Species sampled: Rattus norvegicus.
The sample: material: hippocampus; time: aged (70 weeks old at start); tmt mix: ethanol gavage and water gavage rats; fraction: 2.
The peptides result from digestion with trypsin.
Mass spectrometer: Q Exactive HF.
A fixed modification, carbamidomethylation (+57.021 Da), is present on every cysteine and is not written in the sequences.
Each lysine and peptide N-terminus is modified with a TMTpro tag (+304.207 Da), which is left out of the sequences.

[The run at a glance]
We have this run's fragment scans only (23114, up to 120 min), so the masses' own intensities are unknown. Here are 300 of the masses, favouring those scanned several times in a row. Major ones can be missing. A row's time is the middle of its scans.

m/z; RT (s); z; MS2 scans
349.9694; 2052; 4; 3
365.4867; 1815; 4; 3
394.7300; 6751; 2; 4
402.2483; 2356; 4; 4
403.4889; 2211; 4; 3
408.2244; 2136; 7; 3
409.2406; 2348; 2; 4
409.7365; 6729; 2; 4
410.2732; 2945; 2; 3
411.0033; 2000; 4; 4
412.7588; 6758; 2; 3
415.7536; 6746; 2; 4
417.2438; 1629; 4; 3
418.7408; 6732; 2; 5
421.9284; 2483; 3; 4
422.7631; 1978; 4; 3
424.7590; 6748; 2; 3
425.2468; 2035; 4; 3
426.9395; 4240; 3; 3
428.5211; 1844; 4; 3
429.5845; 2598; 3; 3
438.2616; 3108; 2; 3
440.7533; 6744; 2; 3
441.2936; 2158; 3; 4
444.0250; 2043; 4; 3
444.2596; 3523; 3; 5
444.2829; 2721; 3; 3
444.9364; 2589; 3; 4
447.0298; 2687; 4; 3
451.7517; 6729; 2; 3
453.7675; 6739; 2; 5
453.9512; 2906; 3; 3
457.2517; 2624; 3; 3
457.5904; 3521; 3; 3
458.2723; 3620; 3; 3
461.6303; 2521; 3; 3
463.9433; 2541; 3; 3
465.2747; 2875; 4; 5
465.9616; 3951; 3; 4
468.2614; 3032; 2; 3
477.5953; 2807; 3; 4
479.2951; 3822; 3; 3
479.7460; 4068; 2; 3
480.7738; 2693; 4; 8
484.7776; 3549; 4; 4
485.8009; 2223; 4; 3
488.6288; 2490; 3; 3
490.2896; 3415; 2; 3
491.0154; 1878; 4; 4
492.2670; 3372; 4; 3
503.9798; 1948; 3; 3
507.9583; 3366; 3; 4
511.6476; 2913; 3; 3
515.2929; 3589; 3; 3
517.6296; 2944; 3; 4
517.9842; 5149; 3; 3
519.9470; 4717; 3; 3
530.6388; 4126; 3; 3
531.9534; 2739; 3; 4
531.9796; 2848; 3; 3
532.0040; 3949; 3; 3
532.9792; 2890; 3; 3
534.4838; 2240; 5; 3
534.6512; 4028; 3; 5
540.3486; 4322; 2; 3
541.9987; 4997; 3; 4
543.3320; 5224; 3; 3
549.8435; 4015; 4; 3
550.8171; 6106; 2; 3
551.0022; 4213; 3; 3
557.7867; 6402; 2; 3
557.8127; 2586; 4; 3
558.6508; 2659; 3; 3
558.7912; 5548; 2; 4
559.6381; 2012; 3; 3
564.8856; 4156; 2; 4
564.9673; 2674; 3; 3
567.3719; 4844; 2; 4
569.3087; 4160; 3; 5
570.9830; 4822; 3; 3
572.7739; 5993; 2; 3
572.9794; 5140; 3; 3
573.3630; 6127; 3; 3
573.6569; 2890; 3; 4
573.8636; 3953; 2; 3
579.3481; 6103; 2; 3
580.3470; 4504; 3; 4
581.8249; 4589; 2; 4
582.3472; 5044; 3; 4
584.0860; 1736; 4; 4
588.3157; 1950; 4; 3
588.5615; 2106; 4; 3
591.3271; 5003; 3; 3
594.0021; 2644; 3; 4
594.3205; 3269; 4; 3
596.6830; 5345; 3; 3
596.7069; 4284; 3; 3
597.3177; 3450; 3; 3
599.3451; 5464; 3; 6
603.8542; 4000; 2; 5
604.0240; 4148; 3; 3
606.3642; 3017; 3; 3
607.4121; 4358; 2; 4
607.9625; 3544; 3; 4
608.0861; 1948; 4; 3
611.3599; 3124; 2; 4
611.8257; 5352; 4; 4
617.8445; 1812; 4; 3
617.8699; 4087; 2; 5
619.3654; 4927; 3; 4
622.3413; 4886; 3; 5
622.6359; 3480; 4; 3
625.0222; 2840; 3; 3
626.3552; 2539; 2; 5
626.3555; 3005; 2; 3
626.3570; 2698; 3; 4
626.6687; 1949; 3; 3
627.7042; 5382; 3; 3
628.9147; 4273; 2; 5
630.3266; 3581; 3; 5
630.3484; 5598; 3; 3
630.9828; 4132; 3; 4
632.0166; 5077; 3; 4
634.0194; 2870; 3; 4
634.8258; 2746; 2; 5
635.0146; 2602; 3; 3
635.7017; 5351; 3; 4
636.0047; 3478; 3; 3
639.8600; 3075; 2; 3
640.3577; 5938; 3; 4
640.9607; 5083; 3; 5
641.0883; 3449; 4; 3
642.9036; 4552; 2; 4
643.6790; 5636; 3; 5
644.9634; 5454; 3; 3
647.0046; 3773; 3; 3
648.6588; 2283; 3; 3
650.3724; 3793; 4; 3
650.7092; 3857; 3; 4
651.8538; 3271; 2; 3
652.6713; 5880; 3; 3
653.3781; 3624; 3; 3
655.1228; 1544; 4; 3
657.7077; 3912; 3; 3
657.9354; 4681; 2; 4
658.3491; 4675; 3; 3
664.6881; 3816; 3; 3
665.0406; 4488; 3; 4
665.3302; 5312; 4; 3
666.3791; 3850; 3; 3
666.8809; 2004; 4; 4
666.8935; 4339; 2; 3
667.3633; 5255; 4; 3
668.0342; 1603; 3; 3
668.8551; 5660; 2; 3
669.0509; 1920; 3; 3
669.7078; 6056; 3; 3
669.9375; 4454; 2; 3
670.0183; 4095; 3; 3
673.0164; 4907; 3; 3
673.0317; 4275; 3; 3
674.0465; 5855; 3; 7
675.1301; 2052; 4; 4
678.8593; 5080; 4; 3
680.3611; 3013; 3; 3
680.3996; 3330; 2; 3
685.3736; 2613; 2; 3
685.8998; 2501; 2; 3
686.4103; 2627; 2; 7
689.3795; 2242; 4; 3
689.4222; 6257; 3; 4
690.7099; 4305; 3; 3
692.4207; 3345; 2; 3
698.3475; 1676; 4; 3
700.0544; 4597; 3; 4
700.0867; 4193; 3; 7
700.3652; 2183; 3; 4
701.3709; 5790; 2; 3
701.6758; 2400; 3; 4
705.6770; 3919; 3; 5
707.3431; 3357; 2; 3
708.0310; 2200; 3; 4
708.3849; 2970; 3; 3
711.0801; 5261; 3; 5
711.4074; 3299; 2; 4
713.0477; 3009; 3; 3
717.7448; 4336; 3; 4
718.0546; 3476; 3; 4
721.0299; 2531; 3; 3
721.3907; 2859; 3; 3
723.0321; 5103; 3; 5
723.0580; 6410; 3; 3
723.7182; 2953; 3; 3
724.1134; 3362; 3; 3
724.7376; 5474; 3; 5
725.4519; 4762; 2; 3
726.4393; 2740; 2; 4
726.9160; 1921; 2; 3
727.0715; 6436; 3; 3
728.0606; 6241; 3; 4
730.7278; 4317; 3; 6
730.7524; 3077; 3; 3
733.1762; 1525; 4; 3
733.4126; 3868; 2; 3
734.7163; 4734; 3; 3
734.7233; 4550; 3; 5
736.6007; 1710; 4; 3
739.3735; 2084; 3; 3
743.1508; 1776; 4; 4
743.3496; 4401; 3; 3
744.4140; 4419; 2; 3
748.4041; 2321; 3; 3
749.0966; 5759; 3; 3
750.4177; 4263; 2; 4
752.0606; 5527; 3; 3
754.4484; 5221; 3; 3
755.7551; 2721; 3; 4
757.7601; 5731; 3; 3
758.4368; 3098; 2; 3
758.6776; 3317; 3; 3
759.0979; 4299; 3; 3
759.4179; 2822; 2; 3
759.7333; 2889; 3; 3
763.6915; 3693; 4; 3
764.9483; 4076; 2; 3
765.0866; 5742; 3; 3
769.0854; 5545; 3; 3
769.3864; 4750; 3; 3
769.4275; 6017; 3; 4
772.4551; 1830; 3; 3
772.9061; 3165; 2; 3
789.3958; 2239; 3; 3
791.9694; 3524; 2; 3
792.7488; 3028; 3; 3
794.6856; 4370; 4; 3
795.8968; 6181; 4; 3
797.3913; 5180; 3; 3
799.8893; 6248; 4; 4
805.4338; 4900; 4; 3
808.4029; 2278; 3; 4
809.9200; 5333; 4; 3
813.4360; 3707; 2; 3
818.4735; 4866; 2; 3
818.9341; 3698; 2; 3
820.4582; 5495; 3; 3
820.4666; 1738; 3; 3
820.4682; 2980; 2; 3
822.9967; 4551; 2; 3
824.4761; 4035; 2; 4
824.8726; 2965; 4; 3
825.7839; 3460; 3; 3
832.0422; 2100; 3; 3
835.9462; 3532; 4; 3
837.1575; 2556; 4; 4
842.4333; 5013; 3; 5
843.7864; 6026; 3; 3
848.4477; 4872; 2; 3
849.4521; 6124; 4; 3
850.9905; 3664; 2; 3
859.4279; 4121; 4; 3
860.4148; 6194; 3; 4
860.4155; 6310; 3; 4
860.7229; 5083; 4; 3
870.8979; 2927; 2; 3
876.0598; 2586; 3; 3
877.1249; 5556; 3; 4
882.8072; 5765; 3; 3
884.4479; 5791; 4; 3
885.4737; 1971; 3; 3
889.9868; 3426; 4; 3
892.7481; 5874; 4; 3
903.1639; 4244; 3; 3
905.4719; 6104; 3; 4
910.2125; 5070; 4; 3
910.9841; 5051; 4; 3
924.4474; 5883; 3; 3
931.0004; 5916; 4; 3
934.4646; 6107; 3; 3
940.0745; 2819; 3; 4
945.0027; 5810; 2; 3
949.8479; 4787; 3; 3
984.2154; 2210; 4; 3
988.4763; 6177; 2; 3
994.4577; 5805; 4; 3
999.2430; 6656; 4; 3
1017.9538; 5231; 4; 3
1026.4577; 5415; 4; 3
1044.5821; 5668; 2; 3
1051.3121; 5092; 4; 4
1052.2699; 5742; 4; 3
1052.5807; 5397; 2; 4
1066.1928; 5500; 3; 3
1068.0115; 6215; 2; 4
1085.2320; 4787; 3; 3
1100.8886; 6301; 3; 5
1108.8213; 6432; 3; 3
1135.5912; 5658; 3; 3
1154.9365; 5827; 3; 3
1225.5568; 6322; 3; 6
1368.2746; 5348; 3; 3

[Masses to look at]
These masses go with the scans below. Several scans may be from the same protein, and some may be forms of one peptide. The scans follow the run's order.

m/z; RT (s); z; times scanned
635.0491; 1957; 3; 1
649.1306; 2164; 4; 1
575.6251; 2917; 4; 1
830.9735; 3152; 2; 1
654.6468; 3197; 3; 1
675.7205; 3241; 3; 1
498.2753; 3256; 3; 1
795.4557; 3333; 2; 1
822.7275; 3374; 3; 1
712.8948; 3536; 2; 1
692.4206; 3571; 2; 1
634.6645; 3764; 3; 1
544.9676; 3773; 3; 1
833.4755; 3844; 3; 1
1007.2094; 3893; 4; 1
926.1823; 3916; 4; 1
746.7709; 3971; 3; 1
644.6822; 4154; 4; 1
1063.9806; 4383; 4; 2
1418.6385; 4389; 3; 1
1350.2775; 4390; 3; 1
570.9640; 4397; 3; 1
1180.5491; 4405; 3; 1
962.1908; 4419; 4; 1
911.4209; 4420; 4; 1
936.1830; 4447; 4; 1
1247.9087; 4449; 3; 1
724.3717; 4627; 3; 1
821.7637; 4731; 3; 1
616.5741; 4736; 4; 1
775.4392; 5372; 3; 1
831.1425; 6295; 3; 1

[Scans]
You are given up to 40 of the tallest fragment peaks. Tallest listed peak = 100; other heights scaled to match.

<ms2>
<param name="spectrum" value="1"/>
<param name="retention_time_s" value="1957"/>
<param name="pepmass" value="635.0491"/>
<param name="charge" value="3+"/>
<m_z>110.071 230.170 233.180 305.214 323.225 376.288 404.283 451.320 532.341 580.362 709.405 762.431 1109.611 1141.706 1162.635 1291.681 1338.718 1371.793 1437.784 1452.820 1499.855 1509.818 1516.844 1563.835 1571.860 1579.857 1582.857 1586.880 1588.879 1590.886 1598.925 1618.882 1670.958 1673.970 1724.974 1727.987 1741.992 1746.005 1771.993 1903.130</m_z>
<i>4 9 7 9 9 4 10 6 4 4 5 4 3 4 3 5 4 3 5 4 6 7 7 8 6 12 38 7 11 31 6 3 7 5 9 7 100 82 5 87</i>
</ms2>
Identified fragments: 305.214: cleaved tag | 376.288: a1 | 404.283: b1 | 451.320: y1 | 532.341: b2 | 580.362: y2 | 709.405: y3 | 762.431: b4 | 1141.706: y4 | 1371.793: y6 | 1452.820: b7 | 1499.855: y7 | 1903.130: parent
Putative peptide: VQTEKEEK
Confidence: high, 90%
From: Pre-mRNA processing factor 40 homolog A (Prpf40a, A0A8I5ZVY5)

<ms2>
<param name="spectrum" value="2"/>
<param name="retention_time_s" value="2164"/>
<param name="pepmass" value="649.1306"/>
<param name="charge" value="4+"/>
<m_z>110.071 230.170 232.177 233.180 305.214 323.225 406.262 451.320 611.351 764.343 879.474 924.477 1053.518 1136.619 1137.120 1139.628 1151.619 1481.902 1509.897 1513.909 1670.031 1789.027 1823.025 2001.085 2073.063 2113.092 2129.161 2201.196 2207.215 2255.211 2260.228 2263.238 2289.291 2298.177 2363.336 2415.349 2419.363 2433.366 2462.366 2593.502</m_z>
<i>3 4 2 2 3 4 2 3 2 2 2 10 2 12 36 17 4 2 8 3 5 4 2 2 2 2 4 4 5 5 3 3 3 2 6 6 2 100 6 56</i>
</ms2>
Identified fragments: 305.214: cleaved tag | 406.262: a1 | 451.320: y1 | 611.351: y2 | 924.477: y5 | 1053.518: y6 | 1670.031: b6 | 2593.502: parent
Putative peptide: EEIKKEPSECK
Confidence: high, 90%
From: Calmodulin-regulated spectrin-associated protein 2 (Camsap2, D4AEC2)

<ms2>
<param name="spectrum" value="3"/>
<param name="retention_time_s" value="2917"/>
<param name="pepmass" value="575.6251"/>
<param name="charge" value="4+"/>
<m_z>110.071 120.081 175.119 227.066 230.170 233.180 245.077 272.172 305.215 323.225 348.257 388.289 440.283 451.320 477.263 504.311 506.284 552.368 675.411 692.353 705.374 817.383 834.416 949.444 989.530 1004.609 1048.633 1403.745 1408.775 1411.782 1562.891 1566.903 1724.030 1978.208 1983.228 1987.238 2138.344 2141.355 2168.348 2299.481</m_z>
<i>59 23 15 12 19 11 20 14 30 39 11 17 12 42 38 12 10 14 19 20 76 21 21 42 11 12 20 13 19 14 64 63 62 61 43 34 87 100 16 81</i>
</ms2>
Identified fragments: 110.071: imm. H | 175.119: y1 | 272.172: y2 | 305.215: cleaved tag | 506.284: y4 | 2299.481: parent
Putative peptide: KLLELGVKPHPR
Confidence: high, 90%
From: Family with sequence similarity 171, member A2 (Fam171a2, D3ZT47)

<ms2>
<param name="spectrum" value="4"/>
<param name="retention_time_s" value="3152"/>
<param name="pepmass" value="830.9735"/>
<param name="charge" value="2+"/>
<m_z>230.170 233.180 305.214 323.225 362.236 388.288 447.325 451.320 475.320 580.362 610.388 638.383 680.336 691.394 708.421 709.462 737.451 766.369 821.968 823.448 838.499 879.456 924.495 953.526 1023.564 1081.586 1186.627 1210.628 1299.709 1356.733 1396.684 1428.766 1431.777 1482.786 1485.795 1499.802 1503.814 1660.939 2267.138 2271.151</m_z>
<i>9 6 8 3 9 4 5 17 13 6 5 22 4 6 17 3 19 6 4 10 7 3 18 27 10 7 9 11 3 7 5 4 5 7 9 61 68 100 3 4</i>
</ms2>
Identified fragments: 305.214: cleaved tag | 362.236: b1 | 447.325: a2 | 451.320: y1 | 475.320: b2 | 580.362: y2 | 610.388: a3 | 638.383: b3 | 691.394: y3-17 | 708.421: y3 | 737.451: b4 | 821.968: parent-18^2 | 823.448: y4 | 838.499: b5 | 924.495: y5 | 953.526: b6 | 1023.564: y6 | 1081.586: b7 | 1186.627: y7 | 1210.628: b8 | 1299.709: y8 | 1660.939: parent
Putative peptide: GLYVTDQEK
Confidence: very high, 99%
From: Calmodulin-regulated spectrin-associated protein 2 (Camsap2, D4AEC2)

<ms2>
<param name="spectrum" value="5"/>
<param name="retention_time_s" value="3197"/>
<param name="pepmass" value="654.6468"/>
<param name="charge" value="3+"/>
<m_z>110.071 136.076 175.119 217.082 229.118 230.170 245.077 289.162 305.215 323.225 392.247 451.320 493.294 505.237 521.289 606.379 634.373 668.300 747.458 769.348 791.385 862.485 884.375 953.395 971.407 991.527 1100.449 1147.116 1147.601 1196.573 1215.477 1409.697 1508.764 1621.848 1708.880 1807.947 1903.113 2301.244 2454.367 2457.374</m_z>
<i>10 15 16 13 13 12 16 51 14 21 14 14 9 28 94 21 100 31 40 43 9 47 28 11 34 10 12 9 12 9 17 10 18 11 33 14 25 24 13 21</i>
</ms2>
Identified fragments: 136.076: imm. Y | 175.119: y1 | 217.082: internal ES | 229.118: internal LD | 245.077: internal DE | 289.162: y2 | 305.215: cleaved tag | 392.247: b1 | 493.294: a2 | 505.237: y4 | 521.289: b2 | 606.379: a3 | 634.373: b3 | 668.300: y5 | 747.458: b4 | 769.348: y6 | 862.485: b5 | 884.375: y7 | 953.395: y8-18 | 971.407: y8 | 991.527: b6 | 1100.449: y9 | 1215.477: y10
Putative peptide: SEILDESDTYTDNR
Confidence: very high, 99%
From: Metal transporter CNNM4 (Cnnm4, P0C588)

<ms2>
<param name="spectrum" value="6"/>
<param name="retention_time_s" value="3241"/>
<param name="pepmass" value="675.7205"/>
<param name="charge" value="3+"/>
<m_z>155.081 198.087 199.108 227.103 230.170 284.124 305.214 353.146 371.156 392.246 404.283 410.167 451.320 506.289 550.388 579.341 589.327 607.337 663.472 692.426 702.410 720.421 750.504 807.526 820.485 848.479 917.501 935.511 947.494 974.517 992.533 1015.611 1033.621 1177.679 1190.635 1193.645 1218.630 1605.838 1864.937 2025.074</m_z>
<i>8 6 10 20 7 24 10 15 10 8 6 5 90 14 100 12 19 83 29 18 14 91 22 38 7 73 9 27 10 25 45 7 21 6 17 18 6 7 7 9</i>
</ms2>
Identified fragments: 155.081: internal GP | 199.108: internal PE-28 | 227.103: internal PE | 284.124: internal GPE | 305.214: cleaved tag | 371.156: internal SGPE | 392.246: b1 | 451.320: y1 | 506.289: b2 | 550.388: y2 | 579.341: a3 | 589.327: b3-18 | 607.337: b3 | 663.472: y3 | 692.426: a4 | 702.410: b4-18 | 720.421: b4 | 750.504: y4 | 807.526: y5 | 820.485: a5 | 848.479: b5 | 917.501: b6-18 | 935.511: b6 | 974.517: b7-18 | 992.533: b7 | 1015.611: y7-18 | 1033.621: y7 | 1177.679: y9 | 1190.635: a9 | 1218.630: b9
Putative peptide: SNTIQSGPEGSLVK
Confidence: very high, 99%
From: Volume-regulated anion channel subunit LRRC8C (Lrrc8c, Q498T9)

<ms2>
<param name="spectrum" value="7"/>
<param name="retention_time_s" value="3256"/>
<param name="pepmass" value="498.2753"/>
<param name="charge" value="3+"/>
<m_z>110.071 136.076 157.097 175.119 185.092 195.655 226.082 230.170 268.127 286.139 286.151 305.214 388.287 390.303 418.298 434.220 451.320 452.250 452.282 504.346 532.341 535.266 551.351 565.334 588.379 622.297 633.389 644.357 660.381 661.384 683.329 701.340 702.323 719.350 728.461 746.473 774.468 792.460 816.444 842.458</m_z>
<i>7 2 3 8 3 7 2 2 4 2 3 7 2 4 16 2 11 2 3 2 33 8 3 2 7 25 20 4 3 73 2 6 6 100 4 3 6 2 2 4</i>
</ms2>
Identified fragments: 157.097: internal PS-28 | 175.119: y1 | 185.092: internal PS | 268.127: internal PST-18 | 286.139: internal PST | 286.151: y2-17 | 305.214: cleaved tag | 390.303: a1 | 418.298: b1 | 434.220: y3 | 504.346: a2 | 532.341: b2 | 535.266: y4 | 622.297: y5 | 633.389: a3 | 644.357: b3-17 | 661.384: b3 | 701.340: y6-18 | 702.323: y6-17 | 719.350: y6 | 746.473: a4 | 774.468: b4
Putative peptide: INELPSTMQR
Confidence: very high, 99%
From: Protein numb homolog (Numb, Q2LC84)

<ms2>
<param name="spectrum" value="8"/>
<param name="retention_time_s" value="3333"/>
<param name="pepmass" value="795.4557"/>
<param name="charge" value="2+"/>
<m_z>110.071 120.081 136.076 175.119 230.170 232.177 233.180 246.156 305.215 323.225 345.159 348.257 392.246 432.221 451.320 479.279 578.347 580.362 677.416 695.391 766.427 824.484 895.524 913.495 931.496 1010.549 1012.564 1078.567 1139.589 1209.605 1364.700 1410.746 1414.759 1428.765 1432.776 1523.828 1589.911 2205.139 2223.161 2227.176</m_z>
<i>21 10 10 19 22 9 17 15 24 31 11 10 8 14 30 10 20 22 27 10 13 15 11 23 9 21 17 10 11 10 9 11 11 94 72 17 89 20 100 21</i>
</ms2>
Identified fragments: 120.081: imm. F | 305.215: cleaved tag | 392.246: b1 | 451.320: y1 | 479.279: b2 | 578.347: b3 | 580.362: y2 | 677.416: b4 | 695.391: y3 | 766.427: y4 | 824.484: b5 | 895.524: b6 | 913.495: y5 | 1010.549: b7 | 1012.564: y6 | 1139.589: b8 | 1589.911: parent
Putative peptide: SSVVFADEK
Confidence: very high, 99%
From: Dedicator of cytokinesis 2 (Dock2, A0A8I5ZRT6)

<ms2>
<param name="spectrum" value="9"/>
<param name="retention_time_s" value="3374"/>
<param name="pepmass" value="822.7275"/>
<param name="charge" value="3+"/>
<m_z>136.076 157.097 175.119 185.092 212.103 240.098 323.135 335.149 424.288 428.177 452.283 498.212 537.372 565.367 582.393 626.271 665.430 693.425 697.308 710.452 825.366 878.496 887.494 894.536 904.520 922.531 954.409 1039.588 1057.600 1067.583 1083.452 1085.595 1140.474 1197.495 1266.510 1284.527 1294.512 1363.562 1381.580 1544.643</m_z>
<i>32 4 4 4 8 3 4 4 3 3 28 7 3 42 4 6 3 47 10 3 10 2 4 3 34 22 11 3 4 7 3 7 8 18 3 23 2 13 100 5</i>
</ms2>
Identified fragments: 136.076: imm. Y | 157.097: internal PS-28 | 175.119: y1 | 185.092: internal PS | 335.149: y2 | 424.288: a1 | 428.177: internal PSGGE | 452.283: b1 | 498.212: y3 | 537.372: a2 | 565.367: b2 | 626.271: y4 | 665.430: a3 | 693.425: b3 | 697.308: y5 | 825.366: y6 | 894.536: a5 | 904.520: b5-18 | 922.531: b5 | 954.409: y7 | 1057.600: a6 | 1067.583: b6-18 | 1083.452: y8 | 1085.595: b6 | 1140.474: y9 | 1197.495: y10 | 1266.510: y11-18 | 1284.527: y11 | 1363.562: y12-18 | 1381.580: y12 | 1544.643: y13
Putative peptide: FIQQTYPSGGEEQAQYCR
Confidence: very high, 99%
From: Programmed cell death 6-interacting protein (Pdcd6ip, Q9QZA2)

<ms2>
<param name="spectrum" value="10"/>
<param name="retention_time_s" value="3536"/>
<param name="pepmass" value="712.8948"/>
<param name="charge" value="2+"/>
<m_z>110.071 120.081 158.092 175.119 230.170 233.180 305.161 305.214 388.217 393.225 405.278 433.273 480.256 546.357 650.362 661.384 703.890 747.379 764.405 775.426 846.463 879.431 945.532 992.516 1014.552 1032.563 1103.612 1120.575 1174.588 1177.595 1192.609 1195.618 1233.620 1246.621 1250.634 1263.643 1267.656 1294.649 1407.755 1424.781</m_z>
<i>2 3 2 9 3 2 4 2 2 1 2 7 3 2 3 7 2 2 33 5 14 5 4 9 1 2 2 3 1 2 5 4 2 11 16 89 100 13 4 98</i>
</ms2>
Identified fragments: 120.081: imm. F | 158.092: y1-17 | 175.119: y1 | 305.161: y2-17 | 305.214: cleaved tag | 393.225: y3 | 405.278: a1 | 433.273: b1 | 480.256: y4 | 546.357: b2 | 650.362: y6 | 661.384: b3 | 703.890: parent-18^2 | 747.379: y7-17 | 764.405: y7 | 775.426: b4 | 846.463: b5 | 879.431: y8 | 945.532: b6 | 992.516: y9 | 1014.552: b7-18 | 1032.563: b7 | 1424.781: parent
Putative peptide: QLDNAVSAFR
Confidence: very high, 99%
From: Trafficking protein particle complex subunit 8 (Trappc8, F1M9W9)

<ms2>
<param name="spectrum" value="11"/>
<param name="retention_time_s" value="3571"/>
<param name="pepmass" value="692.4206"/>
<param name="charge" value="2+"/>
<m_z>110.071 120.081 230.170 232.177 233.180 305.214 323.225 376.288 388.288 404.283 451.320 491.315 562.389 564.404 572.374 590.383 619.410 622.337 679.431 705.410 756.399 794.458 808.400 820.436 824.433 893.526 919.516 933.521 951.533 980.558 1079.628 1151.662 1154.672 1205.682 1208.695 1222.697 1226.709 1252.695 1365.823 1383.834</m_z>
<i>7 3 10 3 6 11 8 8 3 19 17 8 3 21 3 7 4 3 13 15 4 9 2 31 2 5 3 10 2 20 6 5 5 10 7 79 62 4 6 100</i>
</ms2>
Identified fragments: 305.214: cleaved tag | 376.288: a1 | 404.283: b1 | 451.320: y1 | 491.315: b2 | 562.389: a3 | 564.404: y2 | 572.374: b3-18 | 590.383: b3 | 679.431: y3 | 705.410: b4 | 794.458: y4 | 820.436: b5 | 893.526: y5 | 933.521: b6 | 980.558: y6 | 1383.834: parent
Putative peptide: VSVDDLK
Confidence: very high, 99%
From: Laminin subunit alpha-4 (Lama4, F1LTF8)

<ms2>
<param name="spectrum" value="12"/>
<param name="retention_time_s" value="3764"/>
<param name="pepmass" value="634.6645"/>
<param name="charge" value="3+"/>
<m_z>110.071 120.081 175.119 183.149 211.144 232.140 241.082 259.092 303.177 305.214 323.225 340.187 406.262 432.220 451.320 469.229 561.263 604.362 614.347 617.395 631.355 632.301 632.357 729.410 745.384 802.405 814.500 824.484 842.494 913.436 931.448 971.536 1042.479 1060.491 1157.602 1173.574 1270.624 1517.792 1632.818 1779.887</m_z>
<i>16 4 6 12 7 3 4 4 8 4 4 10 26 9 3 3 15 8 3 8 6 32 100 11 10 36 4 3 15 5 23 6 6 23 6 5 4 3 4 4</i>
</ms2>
Identified fragments: 175.119: y1 | 183.149: internal PL-28 | 211.144: internal PL | 232.140: y2 | 241.082: internal EE-18 | 259.092: internal EE | 303.177: y3 | 305.214: cleaved tag | 340.187: internal EPL | 406.262: b1 | 432.220: y4 | 469.229: internal EPLE | 561.263: y5 | 604.362: a3 | 614.347: b3-18 | 632.301: y6 | 632.357: b3 | 729.410: b4 | 745.384: y7 | 802.405: y8 | 814.500: a5 | 824.484: b5-18 | 842.494: b5 | 913.436: y9-18 | 931.448: y9 | 971.536: b6 | 1042.479: y10-18 | 1060.491: y10 | 1157.602: b8 | 1173.574: y11 | 1270.624: y12
Putative peptide: TPEPLEEGLAEEAGR
Confidence: very high, 99%
From: Capping protein regulator and myosin 1 linker 1 (Carmil1, A0A8I6A2B1)

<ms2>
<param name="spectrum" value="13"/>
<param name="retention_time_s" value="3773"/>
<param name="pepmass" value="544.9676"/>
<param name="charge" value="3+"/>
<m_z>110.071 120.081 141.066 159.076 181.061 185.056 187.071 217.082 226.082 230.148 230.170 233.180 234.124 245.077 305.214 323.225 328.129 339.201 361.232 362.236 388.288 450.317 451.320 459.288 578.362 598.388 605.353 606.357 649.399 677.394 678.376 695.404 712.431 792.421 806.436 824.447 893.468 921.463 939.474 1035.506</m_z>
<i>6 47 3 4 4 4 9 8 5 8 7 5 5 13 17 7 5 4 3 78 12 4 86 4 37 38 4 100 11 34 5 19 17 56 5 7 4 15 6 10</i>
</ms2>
Identified fragments: 120.081: imm. F | 159.076: internal AD-28 | 187.071: internal AD | 217.082: internal DE-28 | 245.077: internal DE | 305.214: cleaved tag | 362.236: b1 | 451.320: y1 | 459.288: b2 | 578.362: a3 | 598.388: y2 | 606.357: b3 | 649.399: a4 | 677.394: b4 | 695.404: y3-17 | 712.431: y3 | 792.421: b5 | 824.447: y4-17 | 893.468: a6 | 921.463: b6 | 939.474: y5-17 | 1035.506: b7
Putative peptide: GPFADENFK
Confidence: very high, 99%
From: Peptidyl-prolyl cis-trans isomerase (Ppih, A0A8I5Y5S4)

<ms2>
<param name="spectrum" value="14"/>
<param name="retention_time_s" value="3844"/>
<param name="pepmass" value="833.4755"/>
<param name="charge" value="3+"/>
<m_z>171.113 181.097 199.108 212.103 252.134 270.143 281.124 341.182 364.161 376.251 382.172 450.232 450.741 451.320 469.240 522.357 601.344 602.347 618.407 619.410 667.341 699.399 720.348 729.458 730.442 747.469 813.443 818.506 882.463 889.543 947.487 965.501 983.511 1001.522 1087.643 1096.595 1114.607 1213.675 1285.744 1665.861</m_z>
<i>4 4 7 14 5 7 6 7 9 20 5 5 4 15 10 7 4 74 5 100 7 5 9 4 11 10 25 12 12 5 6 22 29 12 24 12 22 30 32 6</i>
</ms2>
Identified fragments: 171.113: internal PT-28 | 181.097: internal PT-18 | 199.108: internal PT | 212.103: internal PN | 252.134: internal PTA-18 | 270.143: internal PTA | 341.182: internal PTAA | 376.251: b1 | 451.320: y1 | 469.240: internal PTAAQ | 522.357: y2 | 602.347: b3 | 619.410: y3 | 699.399: b4 | 729.458: y4-18 | 730.442: y4-17 | 747.469: y4 | 813.443: b5 | 818.506: y5 | 882.463: b6-18 | 889.543: y6 | 983.511: b7-18 | 1001.522: b7 | 1087.643: y8 | 1096.595: b8-18 | 1114.607: b8 | 1213.675: b9 | 1285.744: y10
Putative peptide: APEPNSTLVPTPTAAQPAK
Confidence: very high, 99%
From: SEC24 homolog B, COPII coat complex component (Sec24b, A0ABK0LR69)

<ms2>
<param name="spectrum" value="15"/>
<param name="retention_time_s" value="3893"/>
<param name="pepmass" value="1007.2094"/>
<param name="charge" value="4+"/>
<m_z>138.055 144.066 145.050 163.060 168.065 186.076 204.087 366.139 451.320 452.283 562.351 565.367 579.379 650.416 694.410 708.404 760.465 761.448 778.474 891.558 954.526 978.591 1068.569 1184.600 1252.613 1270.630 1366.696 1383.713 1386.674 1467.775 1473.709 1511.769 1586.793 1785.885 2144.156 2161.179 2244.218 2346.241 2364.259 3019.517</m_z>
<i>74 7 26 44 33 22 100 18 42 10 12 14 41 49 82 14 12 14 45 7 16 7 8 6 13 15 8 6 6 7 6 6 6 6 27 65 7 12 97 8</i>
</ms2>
Identified fragments: 138.055: oxonium HexNAc fragment | 144.066: oxonium HexNAc fragment | 168.065: oxonium HexNAc-2H2O | 186.076: oxonium HexNAc-H2O | 204.087: oxonium HexNAc | 366.139: oxonium HexHexNAc | 451.320: y1 | 452.283: b1 | 562.351: y2-17 | 565.367: b2 | 579.379: y2 | 650.416: y3 | 694.410: b3 | 760.465: y4-18 | 761.448: y4-17 | 778.474: y4 | 891.558: y5 | 954.526: b5 | 978.591: y6 | 1068.569: b6 | 1252.613: b8-18 | 1270.630: b8 | 1366.696: b9-17 | 1383.713: b9 | 1467.775: y10 | 1511.769: b10 | 2161.179: Y0 | 2364.259: Y1
Putative peptide: FLEPYN(+1864.63)DSIQAQK
Confidence: high, 90%
From: Sodium/potassium-transporting ATPase subunit beta-2 (Atp1b2, P13638)

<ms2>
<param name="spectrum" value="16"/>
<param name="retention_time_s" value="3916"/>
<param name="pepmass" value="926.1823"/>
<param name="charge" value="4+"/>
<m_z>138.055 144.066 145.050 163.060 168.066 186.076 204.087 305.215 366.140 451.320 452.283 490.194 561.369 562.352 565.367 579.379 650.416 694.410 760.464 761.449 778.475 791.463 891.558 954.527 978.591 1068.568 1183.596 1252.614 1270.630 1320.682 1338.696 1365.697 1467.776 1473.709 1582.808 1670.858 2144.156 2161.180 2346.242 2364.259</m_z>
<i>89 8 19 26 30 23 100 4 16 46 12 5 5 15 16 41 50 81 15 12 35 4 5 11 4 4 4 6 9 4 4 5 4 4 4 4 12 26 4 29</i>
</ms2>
Identified fragments: 138.055: oxonium HexNAc fragment | 144.066: oxonium HexNAc fragment | 168.066: oxonium HexNAc-2H2O | 186.076: oxonium HexNAc-H2O | 204.087: oxonium HexNAc | 305.215: cleaved tag | 366.140: oxonium HexHexNAc | 451.320: y1 | 452.283: b1 | 490.194: internal PYND | 561.369: y2-18 | 562.352: y2-17 | 565.367: b2 | 579.379: y2 | 650.416: y3 | 694.410: b3 | 760.464: y4-18 | 761.449: y4-17 | 778.475: y4 | 791.463: b4 | 891.558: y5 | 954.527: b5 | 978.591: y6 | 1068.568: b6 | 1183.596: b7 | 1252.614: b8-18 | 1270.630: b8 | 1365.697: b9-18 | 1467.776: y10 | 1582.808: b11 | 2161.180: Y0 | 2364.259: Y1
Putative peptide: FLEPYN(+1540.53)DSIQAQK
Confidence: high, 90%
From: Sodium/potassium-transporting ATPase subunit beta-2 (Atp1b2, P13638)

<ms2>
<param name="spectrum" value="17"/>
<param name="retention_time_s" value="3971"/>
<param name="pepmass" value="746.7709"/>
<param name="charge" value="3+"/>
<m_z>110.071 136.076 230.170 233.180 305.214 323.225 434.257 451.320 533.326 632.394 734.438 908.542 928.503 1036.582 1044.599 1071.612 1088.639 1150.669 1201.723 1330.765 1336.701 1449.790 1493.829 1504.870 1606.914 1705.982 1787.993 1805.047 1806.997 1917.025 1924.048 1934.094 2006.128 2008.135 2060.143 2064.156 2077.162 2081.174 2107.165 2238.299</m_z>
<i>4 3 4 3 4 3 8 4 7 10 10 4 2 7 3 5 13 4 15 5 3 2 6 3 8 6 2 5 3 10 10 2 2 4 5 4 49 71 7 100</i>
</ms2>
Identified fragments: 136.076: imm. Y | 305.214: cleaved tag | 434.257: b1 | 451.320: y1 | 533.326: b2 | 632.394: b3 | 734.438: y4 | 908.542: b5 | 1071.612: y7-17 | 1088.639: y7 | 1150.669: b7 | 1201.723: y8 | 1330.765: y9 | 1493.829: y10 | 1504.870: b10 | 1606.914: y11 | 1705.982: y12 | 1787.993: b13 | 1805.047: y13 | 2238.299: parent
Putative peptide: EVVLYEIPTRPGEK
Confidence: very high, 99%
From: Valine--tRNA ligase, mitochondrial (Vars2, Q6MG21)

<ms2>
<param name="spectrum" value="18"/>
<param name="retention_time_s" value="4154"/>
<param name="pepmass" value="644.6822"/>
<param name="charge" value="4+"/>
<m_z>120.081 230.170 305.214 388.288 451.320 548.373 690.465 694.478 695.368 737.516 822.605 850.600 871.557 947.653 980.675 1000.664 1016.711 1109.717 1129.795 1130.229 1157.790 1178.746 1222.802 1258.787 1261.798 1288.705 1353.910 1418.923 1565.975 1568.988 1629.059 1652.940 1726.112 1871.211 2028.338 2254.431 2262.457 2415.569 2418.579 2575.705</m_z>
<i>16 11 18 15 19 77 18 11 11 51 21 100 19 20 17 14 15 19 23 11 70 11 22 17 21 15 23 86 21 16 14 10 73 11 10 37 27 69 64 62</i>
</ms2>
Identified fragments: 305.214: cleaved tag | 451.320: y1 | 548.373: y2 | 737.516: b1 | 822.605: a2 | 850.600: b2 | 871.557: internal PVIEK | 947.653: b3 | 980.675: y3 | 1109.717: y4 | 1129.795: a5 | 1157.790: b5 | 1222.802: y5 | 1353.910: b7 | 1418.923: y7 | 1629.059: y9 | 1726.112: y10 | 2028.338: b10 | 2575.705: parent
Putative peptide: KLPPLPVIEKPK
Confidence: very high, 99%
From: Double-stranded RNA-binding protein Staufen homolog 2 (Stau2, Q68SB1)

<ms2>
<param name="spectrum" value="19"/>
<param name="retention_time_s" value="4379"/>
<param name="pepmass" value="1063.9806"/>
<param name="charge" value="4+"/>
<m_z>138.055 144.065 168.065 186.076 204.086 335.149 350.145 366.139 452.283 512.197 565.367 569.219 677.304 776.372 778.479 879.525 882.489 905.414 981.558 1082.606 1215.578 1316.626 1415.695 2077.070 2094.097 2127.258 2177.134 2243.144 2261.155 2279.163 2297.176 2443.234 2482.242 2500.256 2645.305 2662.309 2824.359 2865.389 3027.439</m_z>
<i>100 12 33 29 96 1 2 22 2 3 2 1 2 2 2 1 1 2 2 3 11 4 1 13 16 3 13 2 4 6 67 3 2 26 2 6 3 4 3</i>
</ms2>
Identified fragments: 138.055: oxonium HexNAc fragment | 144.065: oxonium HexNAc fragment | 168.065: oxonium HexNAc-2H2O | 186.076: oxonium HexNAc-H2O | 204.086: oxonium HexNAc | 335.149: y2 | 366.139: oxonium HexHexNAc | 452.283: b1 | 512.197: oxonium HexHexNAcFuc | 565.367: b2 | 677.304: y5 | 776.372: y6 | 778.479: b4 | 879.525: b5 | 905.414: y7 | 1215.578: y10 | 1316.626: y11 | 1415.695: y12 | 2094.097: Y0 | 2297.176: Y1 | 2443.234: Y1+Fuc | 2500.256: Y2 | 2662.309: Y3 | 2824.359: Y4
Putative peptide: FLNVTPNVEVNVECR carrying about 2159 Da of N-glycan of unsettled composition
Confidence: high, 90%
From: Sodium/potassium-transporting ATPase subunit beta-2 (Atp1b2, P13638)

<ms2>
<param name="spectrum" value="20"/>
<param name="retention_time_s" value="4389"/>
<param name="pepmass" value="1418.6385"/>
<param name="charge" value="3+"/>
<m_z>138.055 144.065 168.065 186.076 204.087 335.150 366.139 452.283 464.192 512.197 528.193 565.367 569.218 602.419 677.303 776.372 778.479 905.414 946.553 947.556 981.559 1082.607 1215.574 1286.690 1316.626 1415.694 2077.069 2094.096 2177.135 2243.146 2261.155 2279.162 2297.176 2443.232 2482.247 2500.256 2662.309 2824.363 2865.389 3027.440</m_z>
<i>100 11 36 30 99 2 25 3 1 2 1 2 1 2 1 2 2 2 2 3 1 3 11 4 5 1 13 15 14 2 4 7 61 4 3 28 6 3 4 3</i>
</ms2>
Identified fragments: 138.055: oxonium HexNAc fragment | 144.065: oxonium HexNAc fragment | 168.065: oxonium HexNAc-2H2O | 186.076: oxonium HexNAc-H2O | 204.087: oxonium HexNAc | 335.150: y2 | 366.139: oxonium HexHexNAc | 452.283: b1 | 464.192: y3 | 512.197: oxonium HexHexNAcFuc | 528.193: oxonium Hex2HexNAc | 565.367: b2 | 677.303: y5 | 776.372: y6 | 778.479: b4 | 905.414: y7 | 1215.574: y10 | 1316.626: y11 | 1415.694: y12 | 2094.096: Y0 | 2297.176: Y1 | 2443.232: Y1+Fuc | 2500.256: Y2 | 2662.309: Y3 | 2824.363: Y4
Putative peptide: FLNVTPNVEVNVECR plus an N-glycan near 2159 Da; its composition is open, taking the precursor as the M+1 isotope peak
Confidence: high, 90%
From: Sodium/potassium-transporting ATPase subunit beta-2 (Atp1b2, P13638)

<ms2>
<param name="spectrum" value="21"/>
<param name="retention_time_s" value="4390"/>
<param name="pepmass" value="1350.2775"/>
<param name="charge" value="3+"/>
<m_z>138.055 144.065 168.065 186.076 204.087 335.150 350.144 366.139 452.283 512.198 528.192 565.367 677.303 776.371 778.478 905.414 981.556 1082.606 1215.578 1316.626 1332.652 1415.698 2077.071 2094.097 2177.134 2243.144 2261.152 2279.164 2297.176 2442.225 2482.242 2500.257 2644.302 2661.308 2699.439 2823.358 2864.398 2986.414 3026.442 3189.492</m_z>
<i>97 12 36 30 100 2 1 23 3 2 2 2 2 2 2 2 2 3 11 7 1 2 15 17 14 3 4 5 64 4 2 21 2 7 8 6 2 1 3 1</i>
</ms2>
Identified fragments: 138.055: oxonium HexNAc fragment | 144.065: oxonium HexNAc fragment | 168.065: oxonium HexNAc-2H2O | 186.076: oxonium HexNAc-H2O | 204.087: oxonium HexNAc | 335.150: y2 | 366.139: oxonium HexHexNAc | 452.283: b1 | 528.192: oxonium Hex2HexNAc | 565.367: b2 | 677.303: y5 | 776.371: y6 | 778.478: b4 | 905.414: y7 | 1215.578: y10 | 1316.626: y11 | 1415.698: y12 | 2094.097: Y0 | 2297.176: Y1 | 2500.257: Y2 | 2986.414: Y5
Putative peptide: FLNVTPNVEVNVECR with an N-glycan of about 1955 Da, composition not settled
Confidence: high, 90%
From: Sodium/potassium-transporting ATPase subunit beta-2 (Atp1b2, P13638)

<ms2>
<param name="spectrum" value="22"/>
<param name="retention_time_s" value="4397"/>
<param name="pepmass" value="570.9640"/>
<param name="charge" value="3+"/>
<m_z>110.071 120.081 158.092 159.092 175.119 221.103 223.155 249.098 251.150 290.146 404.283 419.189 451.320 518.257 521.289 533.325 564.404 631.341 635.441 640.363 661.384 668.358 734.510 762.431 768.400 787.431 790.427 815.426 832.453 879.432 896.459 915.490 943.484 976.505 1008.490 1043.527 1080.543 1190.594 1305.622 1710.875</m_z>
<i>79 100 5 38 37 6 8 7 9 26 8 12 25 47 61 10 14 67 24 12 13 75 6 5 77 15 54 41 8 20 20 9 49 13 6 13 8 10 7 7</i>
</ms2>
Identified fragments: 110.071: imm. H | 120.081: imm. F | 158.092: y1-17 | 175.119: y1 | 223.155: internal HL-28 | 251.150: internal HL | 290.146: y2 | 419.189: y3 | 518.257: y4 | 521.289: b2 | 631.341: y5 | 640.363: a3 | 668.358: b3 | 768.400: y6 | 787.431: a4 | 815.426: b4 | 879.432: y7-17 | 896.459: y7 | 915.490: a5 | 943.484: b5 | 1043.527: y8 | 1080.543: b6 | 1190.594: y9 | 1305.622: y10 | 1710.875: parent
Putative peptide: TDFFQHLVEDR
Confidence: very high, 99%
From: SEC24 homolog B, COPII coat complex component (Sec24b, A0ABK0LR69)

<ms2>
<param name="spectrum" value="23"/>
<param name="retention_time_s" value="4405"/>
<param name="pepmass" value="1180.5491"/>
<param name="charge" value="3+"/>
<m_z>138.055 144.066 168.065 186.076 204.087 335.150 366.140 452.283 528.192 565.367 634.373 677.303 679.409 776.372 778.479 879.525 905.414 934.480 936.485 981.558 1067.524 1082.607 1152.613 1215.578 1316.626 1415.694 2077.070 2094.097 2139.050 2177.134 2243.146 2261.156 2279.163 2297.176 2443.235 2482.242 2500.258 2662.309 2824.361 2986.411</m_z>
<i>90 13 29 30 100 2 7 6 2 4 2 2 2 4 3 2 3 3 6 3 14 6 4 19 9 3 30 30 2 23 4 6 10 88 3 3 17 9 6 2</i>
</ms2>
Identified fragments: 138.055: oxonium HexNAc fragment | 144.066: oxonium HexNAc fragment | 168.065: oxonium HexNAc-2H2O | 186.076: oxonium HexNAc-H2O | 204.087: oxonium HexNAc | 335.150: y2 | 366.140: oxonium HexHexNAc | 452.283: b1 | 528.192: oxonium Hex2HexNAc | 565.367: b2 | 677.303: y5 | 679.409: b3 | 776.372: y6 | 778.479: b4 | 879.525: b5 | 905.414: y7 | 1215.578: y10 | 1316.626: y11 | 1415.694: y12 | 2094.097: Y0 | 2297.176: Y1 | 2443.235: Y1+Fuc | 2500.258: Y2 | 2662.309: Y3 | 2824.361: Y4 | 2986.411: Y5
Putative peptide: FLN(+1444.53)VTPNVEVNVECR as its M+1 isotope
Confidence: high, 90%
From: Sodium/potassium-transporting ATPase subunit beta-2 (Atp1b2, P13638)

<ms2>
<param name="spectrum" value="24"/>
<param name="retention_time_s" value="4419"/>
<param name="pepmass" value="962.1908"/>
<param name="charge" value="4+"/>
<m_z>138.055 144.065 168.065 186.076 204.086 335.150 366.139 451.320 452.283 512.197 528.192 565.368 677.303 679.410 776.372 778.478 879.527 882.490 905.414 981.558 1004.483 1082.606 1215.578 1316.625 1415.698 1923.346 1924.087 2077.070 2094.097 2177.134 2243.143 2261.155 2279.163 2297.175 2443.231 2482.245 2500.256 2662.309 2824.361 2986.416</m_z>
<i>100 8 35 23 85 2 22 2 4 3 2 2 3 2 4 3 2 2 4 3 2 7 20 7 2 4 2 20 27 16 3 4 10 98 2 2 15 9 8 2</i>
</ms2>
Identified fragments: 138.055: oxonium HexNAc fragment | 144.065: oxonium HexNAc fragment | 168.065: oxonium HexNAc-2H2O | 186.076: oxonium HexNAc-H2O | 204.086: oxonium HexNAc | 335.150: y2 | 366.139: oxonium HexHexNAc | 452.283: b1 | 528.192: oxonium Hex2HexNAc | 565.368: b2 | 677.303: y5 | 679.410: b3 | 776.372: y6 | 778.478: b4 | 879.527: b5 | 905.414: y7 | 1004.483: y8 | 1215.578: y10 | 1316.625: y11 | 1415.698: y12 | 2094.097: Y0 | 2297.175: Y1 | 2500.256: Y2 | 2662.309: Y3 | 2824.361: Y4 | 2986.416: Y5
Putative peptide: FLNVTPNVEVNVECR plus an N-glycan near 1752 Da; its composition is open
Confidence: high, 90%
From: Sodium/potassium-transporting ATPase subunit beta-2 (Atp1b2, P13638)

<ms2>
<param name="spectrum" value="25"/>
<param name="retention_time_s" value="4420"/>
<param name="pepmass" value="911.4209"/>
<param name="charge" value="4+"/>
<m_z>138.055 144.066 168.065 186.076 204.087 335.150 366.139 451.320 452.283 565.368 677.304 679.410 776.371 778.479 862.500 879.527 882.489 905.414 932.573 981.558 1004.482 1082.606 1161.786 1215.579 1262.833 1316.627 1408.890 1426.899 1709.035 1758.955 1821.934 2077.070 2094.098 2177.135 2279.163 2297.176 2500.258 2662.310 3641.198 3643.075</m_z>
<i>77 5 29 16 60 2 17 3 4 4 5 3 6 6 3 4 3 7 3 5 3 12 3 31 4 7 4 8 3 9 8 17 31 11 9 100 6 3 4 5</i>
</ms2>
Identified fragments: 138.055: oxonium HexNAc fragment | 144.066: oxonium HexNAc fragment | 168.065: oxonium HexNAc-2H2O | 186.076: oxonium HexNAc-H2O | 204.087: oxonium HexNAc | 335.150: y2 | 366.139: oxonium HexHexNAc | 452.283: b1 | 565.368: b2 | 677.304: y5 | 679.410: b3 | 776.371: y6 | 778.479: b4 | 862.500: b5-17 | 879.527: b5 | 905.414: y7 | 1004.482: y8 | 1215.579: y10 | 1316.627: y11 | 2094.098: Y0 | 2297.176: Y1 | 2500.258: Y2 | 2662.310: Y3
Putative peptide: FLNVTPNVEVNVECR with an N-glycan of about 1549 Da, composition not settled
Confidence: high, 90%
From: Sodium/potassium-transporting ATPase subunit beta-2 (Atp1b2, P13638)

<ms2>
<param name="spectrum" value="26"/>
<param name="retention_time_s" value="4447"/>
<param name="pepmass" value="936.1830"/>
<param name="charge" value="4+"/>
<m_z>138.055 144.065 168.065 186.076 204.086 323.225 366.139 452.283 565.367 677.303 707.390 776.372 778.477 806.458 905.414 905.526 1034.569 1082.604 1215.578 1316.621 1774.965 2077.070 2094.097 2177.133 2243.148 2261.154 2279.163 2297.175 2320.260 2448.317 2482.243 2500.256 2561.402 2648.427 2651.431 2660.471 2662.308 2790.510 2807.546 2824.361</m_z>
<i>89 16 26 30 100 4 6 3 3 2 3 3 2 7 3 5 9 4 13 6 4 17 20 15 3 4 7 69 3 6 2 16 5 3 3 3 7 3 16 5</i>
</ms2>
Identified fragments: 138.055: oxonium HexNAc fragment | 144.065: oxonium HexNAc fragment | 168.065: oxonium HexNAc-2H2O | 186.076: oxonium HexNAc-H2O | 204.086: oxonium HexNAc | 366.139: oxonium HexHexNAc | 452.283: b1 | 565.367: b2 | 677.303: y5 | 776.372: y6 | 778.477: b4 | 905.414: y7 | 1215.578: y10 | 1316.621: y11 | 2094.097: Y0 | 2297.175: Y1 | 2500.256: Y2 | 2662.308: Y3 | 2824.361: Y4
Putative peptide: FLN(+1647.61)VTPNVEVNVECR
Confidence: high, 90%
From: Sodium/potassium-transporting ATPase subunit beta-2 (Atp1b2, P13638)

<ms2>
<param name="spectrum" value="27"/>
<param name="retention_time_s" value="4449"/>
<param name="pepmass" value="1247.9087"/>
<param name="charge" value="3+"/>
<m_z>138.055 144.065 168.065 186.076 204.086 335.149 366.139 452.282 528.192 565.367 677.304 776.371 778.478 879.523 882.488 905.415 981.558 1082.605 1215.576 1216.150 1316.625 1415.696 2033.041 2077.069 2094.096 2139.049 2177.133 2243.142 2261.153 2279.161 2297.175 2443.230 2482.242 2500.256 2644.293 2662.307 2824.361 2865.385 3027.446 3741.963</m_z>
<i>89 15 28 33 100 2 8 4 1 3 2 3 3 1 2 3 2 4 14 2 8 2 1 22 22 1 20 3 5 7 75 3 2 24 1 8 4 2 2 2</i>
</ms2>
Identified fragments: 138.055: oxonium HexNAc fragment | 144.065: oxonium HexNAc fragment | 168.065: oxonium HexNAc-2H2O | 186.076: oxonium HexNAc-H2O | 204.086: oxonium HexNAc | 335.149: y2 | 366.139: oxonium HexHexNAc | 452.282: b1 | 528.192: oxonium Hex2HexNAc | 565.367: b2 | 677.304: y5 | 776.371: y6 | 778.478: b4 | 879.523: b5 | 905.415: y7 | 1215.576: y10 | 1316.625: y11 | 1415.696: y12 | 2094.096: Y0 | 2297.175: Y1 | 2443.230: Y1+Fuc | 2500.256: Y2 | 2662.307: Y3 | 2824.361: Y4
Putative peptide: FLN(+1647.61)VTPNVEVNVECR
Confidence: high, 90%
From: Sodium/potassium-transporting ATPase subunit beta-2 (Atp1b2, P13638)

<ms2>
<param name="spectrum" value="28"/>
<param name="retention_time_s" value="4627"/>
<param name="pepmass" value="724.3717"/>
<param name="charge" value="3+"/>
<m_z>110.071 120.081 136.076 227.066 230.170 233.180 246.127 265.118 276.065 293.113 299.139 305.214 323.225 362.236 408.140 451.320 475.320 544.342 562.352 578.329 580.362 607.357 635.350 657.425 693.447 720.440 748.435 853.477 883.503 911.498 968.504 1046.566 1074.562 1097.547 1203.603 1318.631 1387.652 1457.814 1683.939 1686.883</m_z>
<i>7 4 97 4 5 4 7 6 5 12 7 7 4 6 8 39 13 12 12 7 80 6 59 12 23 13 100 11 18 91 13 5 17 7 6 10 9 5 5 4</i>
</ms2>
Identified fragments: 136.076: imm. Y | 265.118: internal YE-28 | 276.065: internal DC | 293.113: internal YE | 305.214: cleaved tag | 362.236: b1 | 408.140: internal YED | 451.320: y1 | 475.320: b2 | 562.352: y2-18 | 580.362: y2 | 607.357: a3 | 635.350: b3 | 693.447: y3 | 720.440: a4 | 748.435: b4 | 853.477: y4 | 883.503: a5 | 911.498: b5 | 968.504: y5 | 1046.566: a6 | 1074.562: b6 | 1097.547: y6 | 1203.603: b7 | 1318.631: b8
Putative peptide: GLCLYYEDCIEK
Confidence: very high, 99%
From: DnaJ homolog subfamily C member 7 (Dnajc7, A0A0G2K435)

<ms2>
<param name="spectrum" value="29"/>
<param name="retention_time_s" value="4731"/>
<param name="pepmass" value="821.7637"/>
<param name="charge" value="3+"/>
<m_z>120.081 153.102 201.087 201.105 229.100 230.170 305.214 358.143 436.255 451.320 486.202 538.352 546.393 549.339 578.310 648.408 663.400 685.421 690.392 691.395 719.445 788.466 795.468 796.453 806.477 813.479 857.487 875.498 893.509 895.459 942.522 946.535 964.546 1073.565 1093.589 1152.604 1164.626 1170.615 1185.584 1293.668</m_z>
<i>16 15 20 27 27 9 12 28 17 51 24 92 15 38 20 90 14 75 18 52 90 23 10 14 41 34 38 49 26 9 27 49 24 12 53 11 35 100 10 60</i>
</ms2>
Identified fragments: 120.081: imm. F | 201.087: internal AE | 201.105: internal PM-28 | 229.100: internal PM | 305.214: cleaved tag | 358.143: internal EPM | 436.255: b1 | 451.320: y1 | 486.202: internal PMEQ | 538.352: y2 | 549.339: b2 | 648.408: b3 | 685.421: y3 | 719.445: b4 | 788.466: b5-18 | 795.468: y4-18 | 796.453: y4-17 | 806.477: b5 | 813.479: y4 | 875.498: b6-18 | 893.509: b6 | 942.522: y5 | 946.535: b7-18 | 964.546: b7 | 1073.565: y6 | 1093.589: b8 | 1152.604: y7-18 | 1164.626: b9 | 1170.615: y7 | 1293.668: b10
Putative peptide: MLVASSAEAEPMEQFSK
Confidence: very high, 99%
From: Trafficking protein particle complex subunit 8 (Trappc8, F1M9W9)

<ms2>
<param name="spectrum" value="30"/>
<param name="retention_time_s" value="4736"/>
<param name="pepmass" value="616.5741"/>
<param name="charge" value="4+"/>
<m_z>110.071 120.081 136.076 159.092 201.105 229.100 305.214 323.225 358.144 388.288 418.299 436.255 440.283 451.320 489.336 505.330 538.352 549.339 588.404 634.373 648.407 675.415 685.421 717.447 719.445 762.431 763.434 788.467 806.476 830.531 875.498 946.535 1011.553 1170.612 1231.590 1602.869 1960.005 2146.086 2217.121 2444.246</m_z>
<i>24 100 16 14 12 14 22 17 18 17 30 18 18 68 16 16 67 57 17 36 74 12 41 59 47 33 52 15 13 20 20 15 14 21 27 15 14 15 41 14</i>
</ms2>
The same neutral mass as scan 29, in a different charge state and at about the same time. Recurring here: scan 29's b2, b3, b4, b5, y1, y2, y3 and y7.
Identified fragments: 120.081: imm. F | 201.105: internal PM-28 | 229.100: internal PM | 305.214: cleaved tag | 358.144: internal EPM | 436.255: b1 | 451.320: y1 | 538.352: y2 | 549.339: b2 | 648.407: b3 | 685.421: y3 | 719.445: b4 | 788.467: b5-18 | 806.476: b5 | 875.498: b6-18 | 946.535: b7-18 | 1170.612: y7
Putative peptide: MLVASSAEAEPMEQFSK
Confidence: very high, 99%
From: Trafficking protein particle complex subunit 8 (Trappc8, F1M9W9)

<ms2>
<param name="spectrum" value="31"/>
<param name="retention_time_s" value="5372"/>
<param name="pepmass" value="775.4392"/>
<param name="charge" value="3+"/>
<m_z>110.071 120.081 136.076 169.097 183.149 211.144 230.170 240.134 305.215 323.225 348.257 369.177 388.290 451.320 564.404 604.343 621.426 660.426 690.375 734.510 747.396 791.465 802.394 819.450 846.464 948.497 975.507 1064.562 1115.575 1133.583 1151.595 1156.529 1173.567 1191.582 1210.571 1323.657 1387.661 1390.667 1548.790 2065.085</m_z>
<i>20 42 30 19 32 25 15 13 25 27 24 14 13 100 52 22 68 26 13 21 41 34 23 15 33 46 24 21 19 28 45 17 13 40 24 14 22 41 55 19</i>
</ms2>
Identified fragments: 240.134: internal PAA | 305.215: cleaved tag | 369.177: internal PAAE | 451.320: y1 | 564.404: y2 | 621.426: y3 | 660.426: b3 | 734.510: y4 | 791.465: b4 | 1064.562: b7 | 1133.583: b8-18 | 1151.595: b8
Putative peptide: ELLMN(+0.98)GTSPAAEAIGLK
Confidence: high, 95%
From: Double-stranded RNA-binding protein Staufen homolog 2 (Stau2, Q68SB1)

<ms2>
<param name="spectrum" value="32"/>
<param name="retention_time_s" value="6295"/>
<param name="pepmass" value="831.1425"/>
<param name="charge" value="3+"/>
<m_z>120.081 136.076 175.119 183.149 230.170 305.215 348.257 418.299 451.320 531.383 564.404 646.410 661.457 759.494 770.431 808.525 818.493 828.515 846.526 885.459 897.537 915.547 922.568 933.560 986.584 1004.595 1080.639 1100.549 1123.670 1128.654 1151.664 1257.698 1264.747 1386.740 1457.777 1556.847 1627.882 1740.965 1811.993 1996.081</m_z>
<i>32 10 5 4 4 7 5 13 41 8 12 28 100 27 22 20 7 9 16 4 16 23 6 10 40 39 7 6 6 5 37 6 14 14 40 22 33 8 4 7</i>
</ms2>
Identified fragments: 120.081: imm. F | 305.215: cleaved tag | 418.299: b1 | 451.320: y1 | 531.383: b2 | 564.404: y2 | 646.410: b3 | 661.457: y3 | 759.494: b4 | 808.525: y4 | 828.515: b5-18 | 846.526: b5 | 915.547: b6-18 | 922.568: y5 | 933.560: b6 | 986.584: b7-18 | 1004.595: b7 | 1080.639: y7 | 1123.670: a8 | 1151.664: b8 | 1264.747: b9 | 1627.882: y12-18
Putative peptide: ILDLSSAFLM(+15.99)GTNFPIK
Confidence: very high, 99%
From: Mitochondrial intermediate peptidase (Mipep, Q01992)

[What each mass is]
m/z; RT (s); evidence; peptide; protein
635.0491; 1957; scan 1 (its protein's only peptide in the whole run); VQTEKEEK; Prpf40a (rests on one peptide)
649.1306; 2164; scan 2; EEIKKEPSECK; Camsap2
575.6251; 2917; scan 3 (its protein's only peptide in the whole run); KLLELGVKPHPR; Fam171a2 (rests on one peptide)
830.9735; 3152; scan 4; GLYVTDQEK; Camsap2
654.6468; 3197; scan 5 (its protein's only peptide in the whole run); SEILDESDTYTDNR; Cnnm4 (rests on one peptide)
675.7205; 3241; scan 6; SNTIQSGPEGSLVK; Lrrc8c
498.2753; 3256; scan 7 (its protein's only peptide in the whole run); INELPSTMQR; Numb (rests on one peptide)
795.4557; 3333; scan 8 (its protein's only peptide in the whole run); SSVVFADEK; Dock2 (rests on one peptide)
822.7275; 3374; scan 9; FIQQTYPSGGEEQAQYCR; Pdcd6ip
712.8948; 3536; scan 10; QLDNAVSAFR; Trappc8
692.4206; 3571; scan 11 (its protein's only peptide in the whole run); VSVDDLK; Lama4 (rests on one peptide)
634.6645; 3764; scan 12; TPEPLEEGLAEEAGR; Carmil1
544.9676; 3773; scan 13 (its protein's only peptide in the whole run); GPFADENFK; Ppih (rests on one peptide)
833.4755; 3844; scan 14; APEPNSTLVPTPTAAQPAK; Sec24b
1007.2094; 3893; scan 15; FLEPYN(+1864.63)DSIQAQK; Atp1b2
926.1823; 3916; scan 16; FLEPYN(+1540.53)DSIQAQK; Atp1b2
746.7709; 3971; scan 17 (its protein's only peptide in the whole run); EVVLYEIPTRPGEK; Vars2 (rests on one peptide)
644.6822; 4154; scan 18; KLPPLPVIEKPK; Stau2
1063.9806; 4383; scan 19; FLNVTPNVEVNVECR with an N-glycan of about 2159 Da, composition not settled; Atp1b2
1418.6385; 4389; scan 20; FLNVTPNVEVNVECR with an N-glycan of about 2159 Da, composition not settled, taking the precursor as the M+1 isotope peak; Atp1b2
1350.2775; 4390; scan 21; FLNVTPNVEVNVECR with an N-glycan of about 1955 Da, composition not settled; Atp1b2
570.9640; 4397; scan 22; TDFFQHLVEDR; Sec24b
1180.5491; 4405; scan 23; FLN(+1444.53)VTPNVEVNVECR as its M+1 isotope; Atp1b2
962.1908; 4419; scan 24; FLNVTPNVEVNVECR with an N-glycan of about 1752 Da, composition not settled; Atp1b2
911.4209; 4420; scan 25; FLNVTPNVEVNVECR plus an N-glycan near 1549 Da; its composition is open; Atp1b2
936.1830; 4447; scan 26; FLN(+1647.61)VTPNVEVNVECR; Atp1b2
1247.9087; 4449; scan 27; FLN(+1647.61)VTPNVEVNVECR; Atp1b2
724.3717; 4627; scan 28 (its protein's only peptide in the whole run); GLCLYYEDCIEK; Dnajc7 (rests on one peptide)
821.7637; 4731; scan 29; MLVASSAEAEPMEQFSK; Trappc8
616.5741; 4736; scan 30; MLVASSAEAEPMEQFSK; Trappc8
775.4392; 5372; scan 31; ELLMN(+0.98)GTSPAAEAIGLK; Stau2
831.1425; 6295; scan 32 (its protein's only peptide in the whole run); ILDLSSAFLM(+15.99)GTNFPIK; Mipep (rests on one peptide)

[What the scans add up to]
- Scans 2 and 4: 2 peptides of Calmodulin-regulated spectrin-associated protein 2 (Camsap2, D4AEC2). These scans cover residues 111-119 and 1029-1039 of its 1470 residues.
- Scans 10, 29 and 30: 2 peptides of Trafficking protein particle complex subunit 8 (Trappc8, F1M9W9). These scans cover residues 149-165 and 623-632 of its 1440 residues.
- Scans 14 and 22: 2 peptides of SEC24 homolog B, COPII coat complex component (Sec24b, A0ABK0LR69). These scans cover residues 456-474 and 1254-1264 of its 1284 residues.
- Scans 15, 16, 19, 20, 21, 23, 24, 25, 26 and 27: 2 peptides of Sodium/potassium-transporting ATPase subunit beta-2 (Atp1b2, P13638). These scans cover residues 113-125 and 248-262 of its 290 residues.
- Scans 18 and 31: 2 peptides of Double-stranded RNA-binding protein Staufen homolog 2 (Stau2, Q68SB1). These scans cover residues 274-285 and 468-484 of its 571 residues.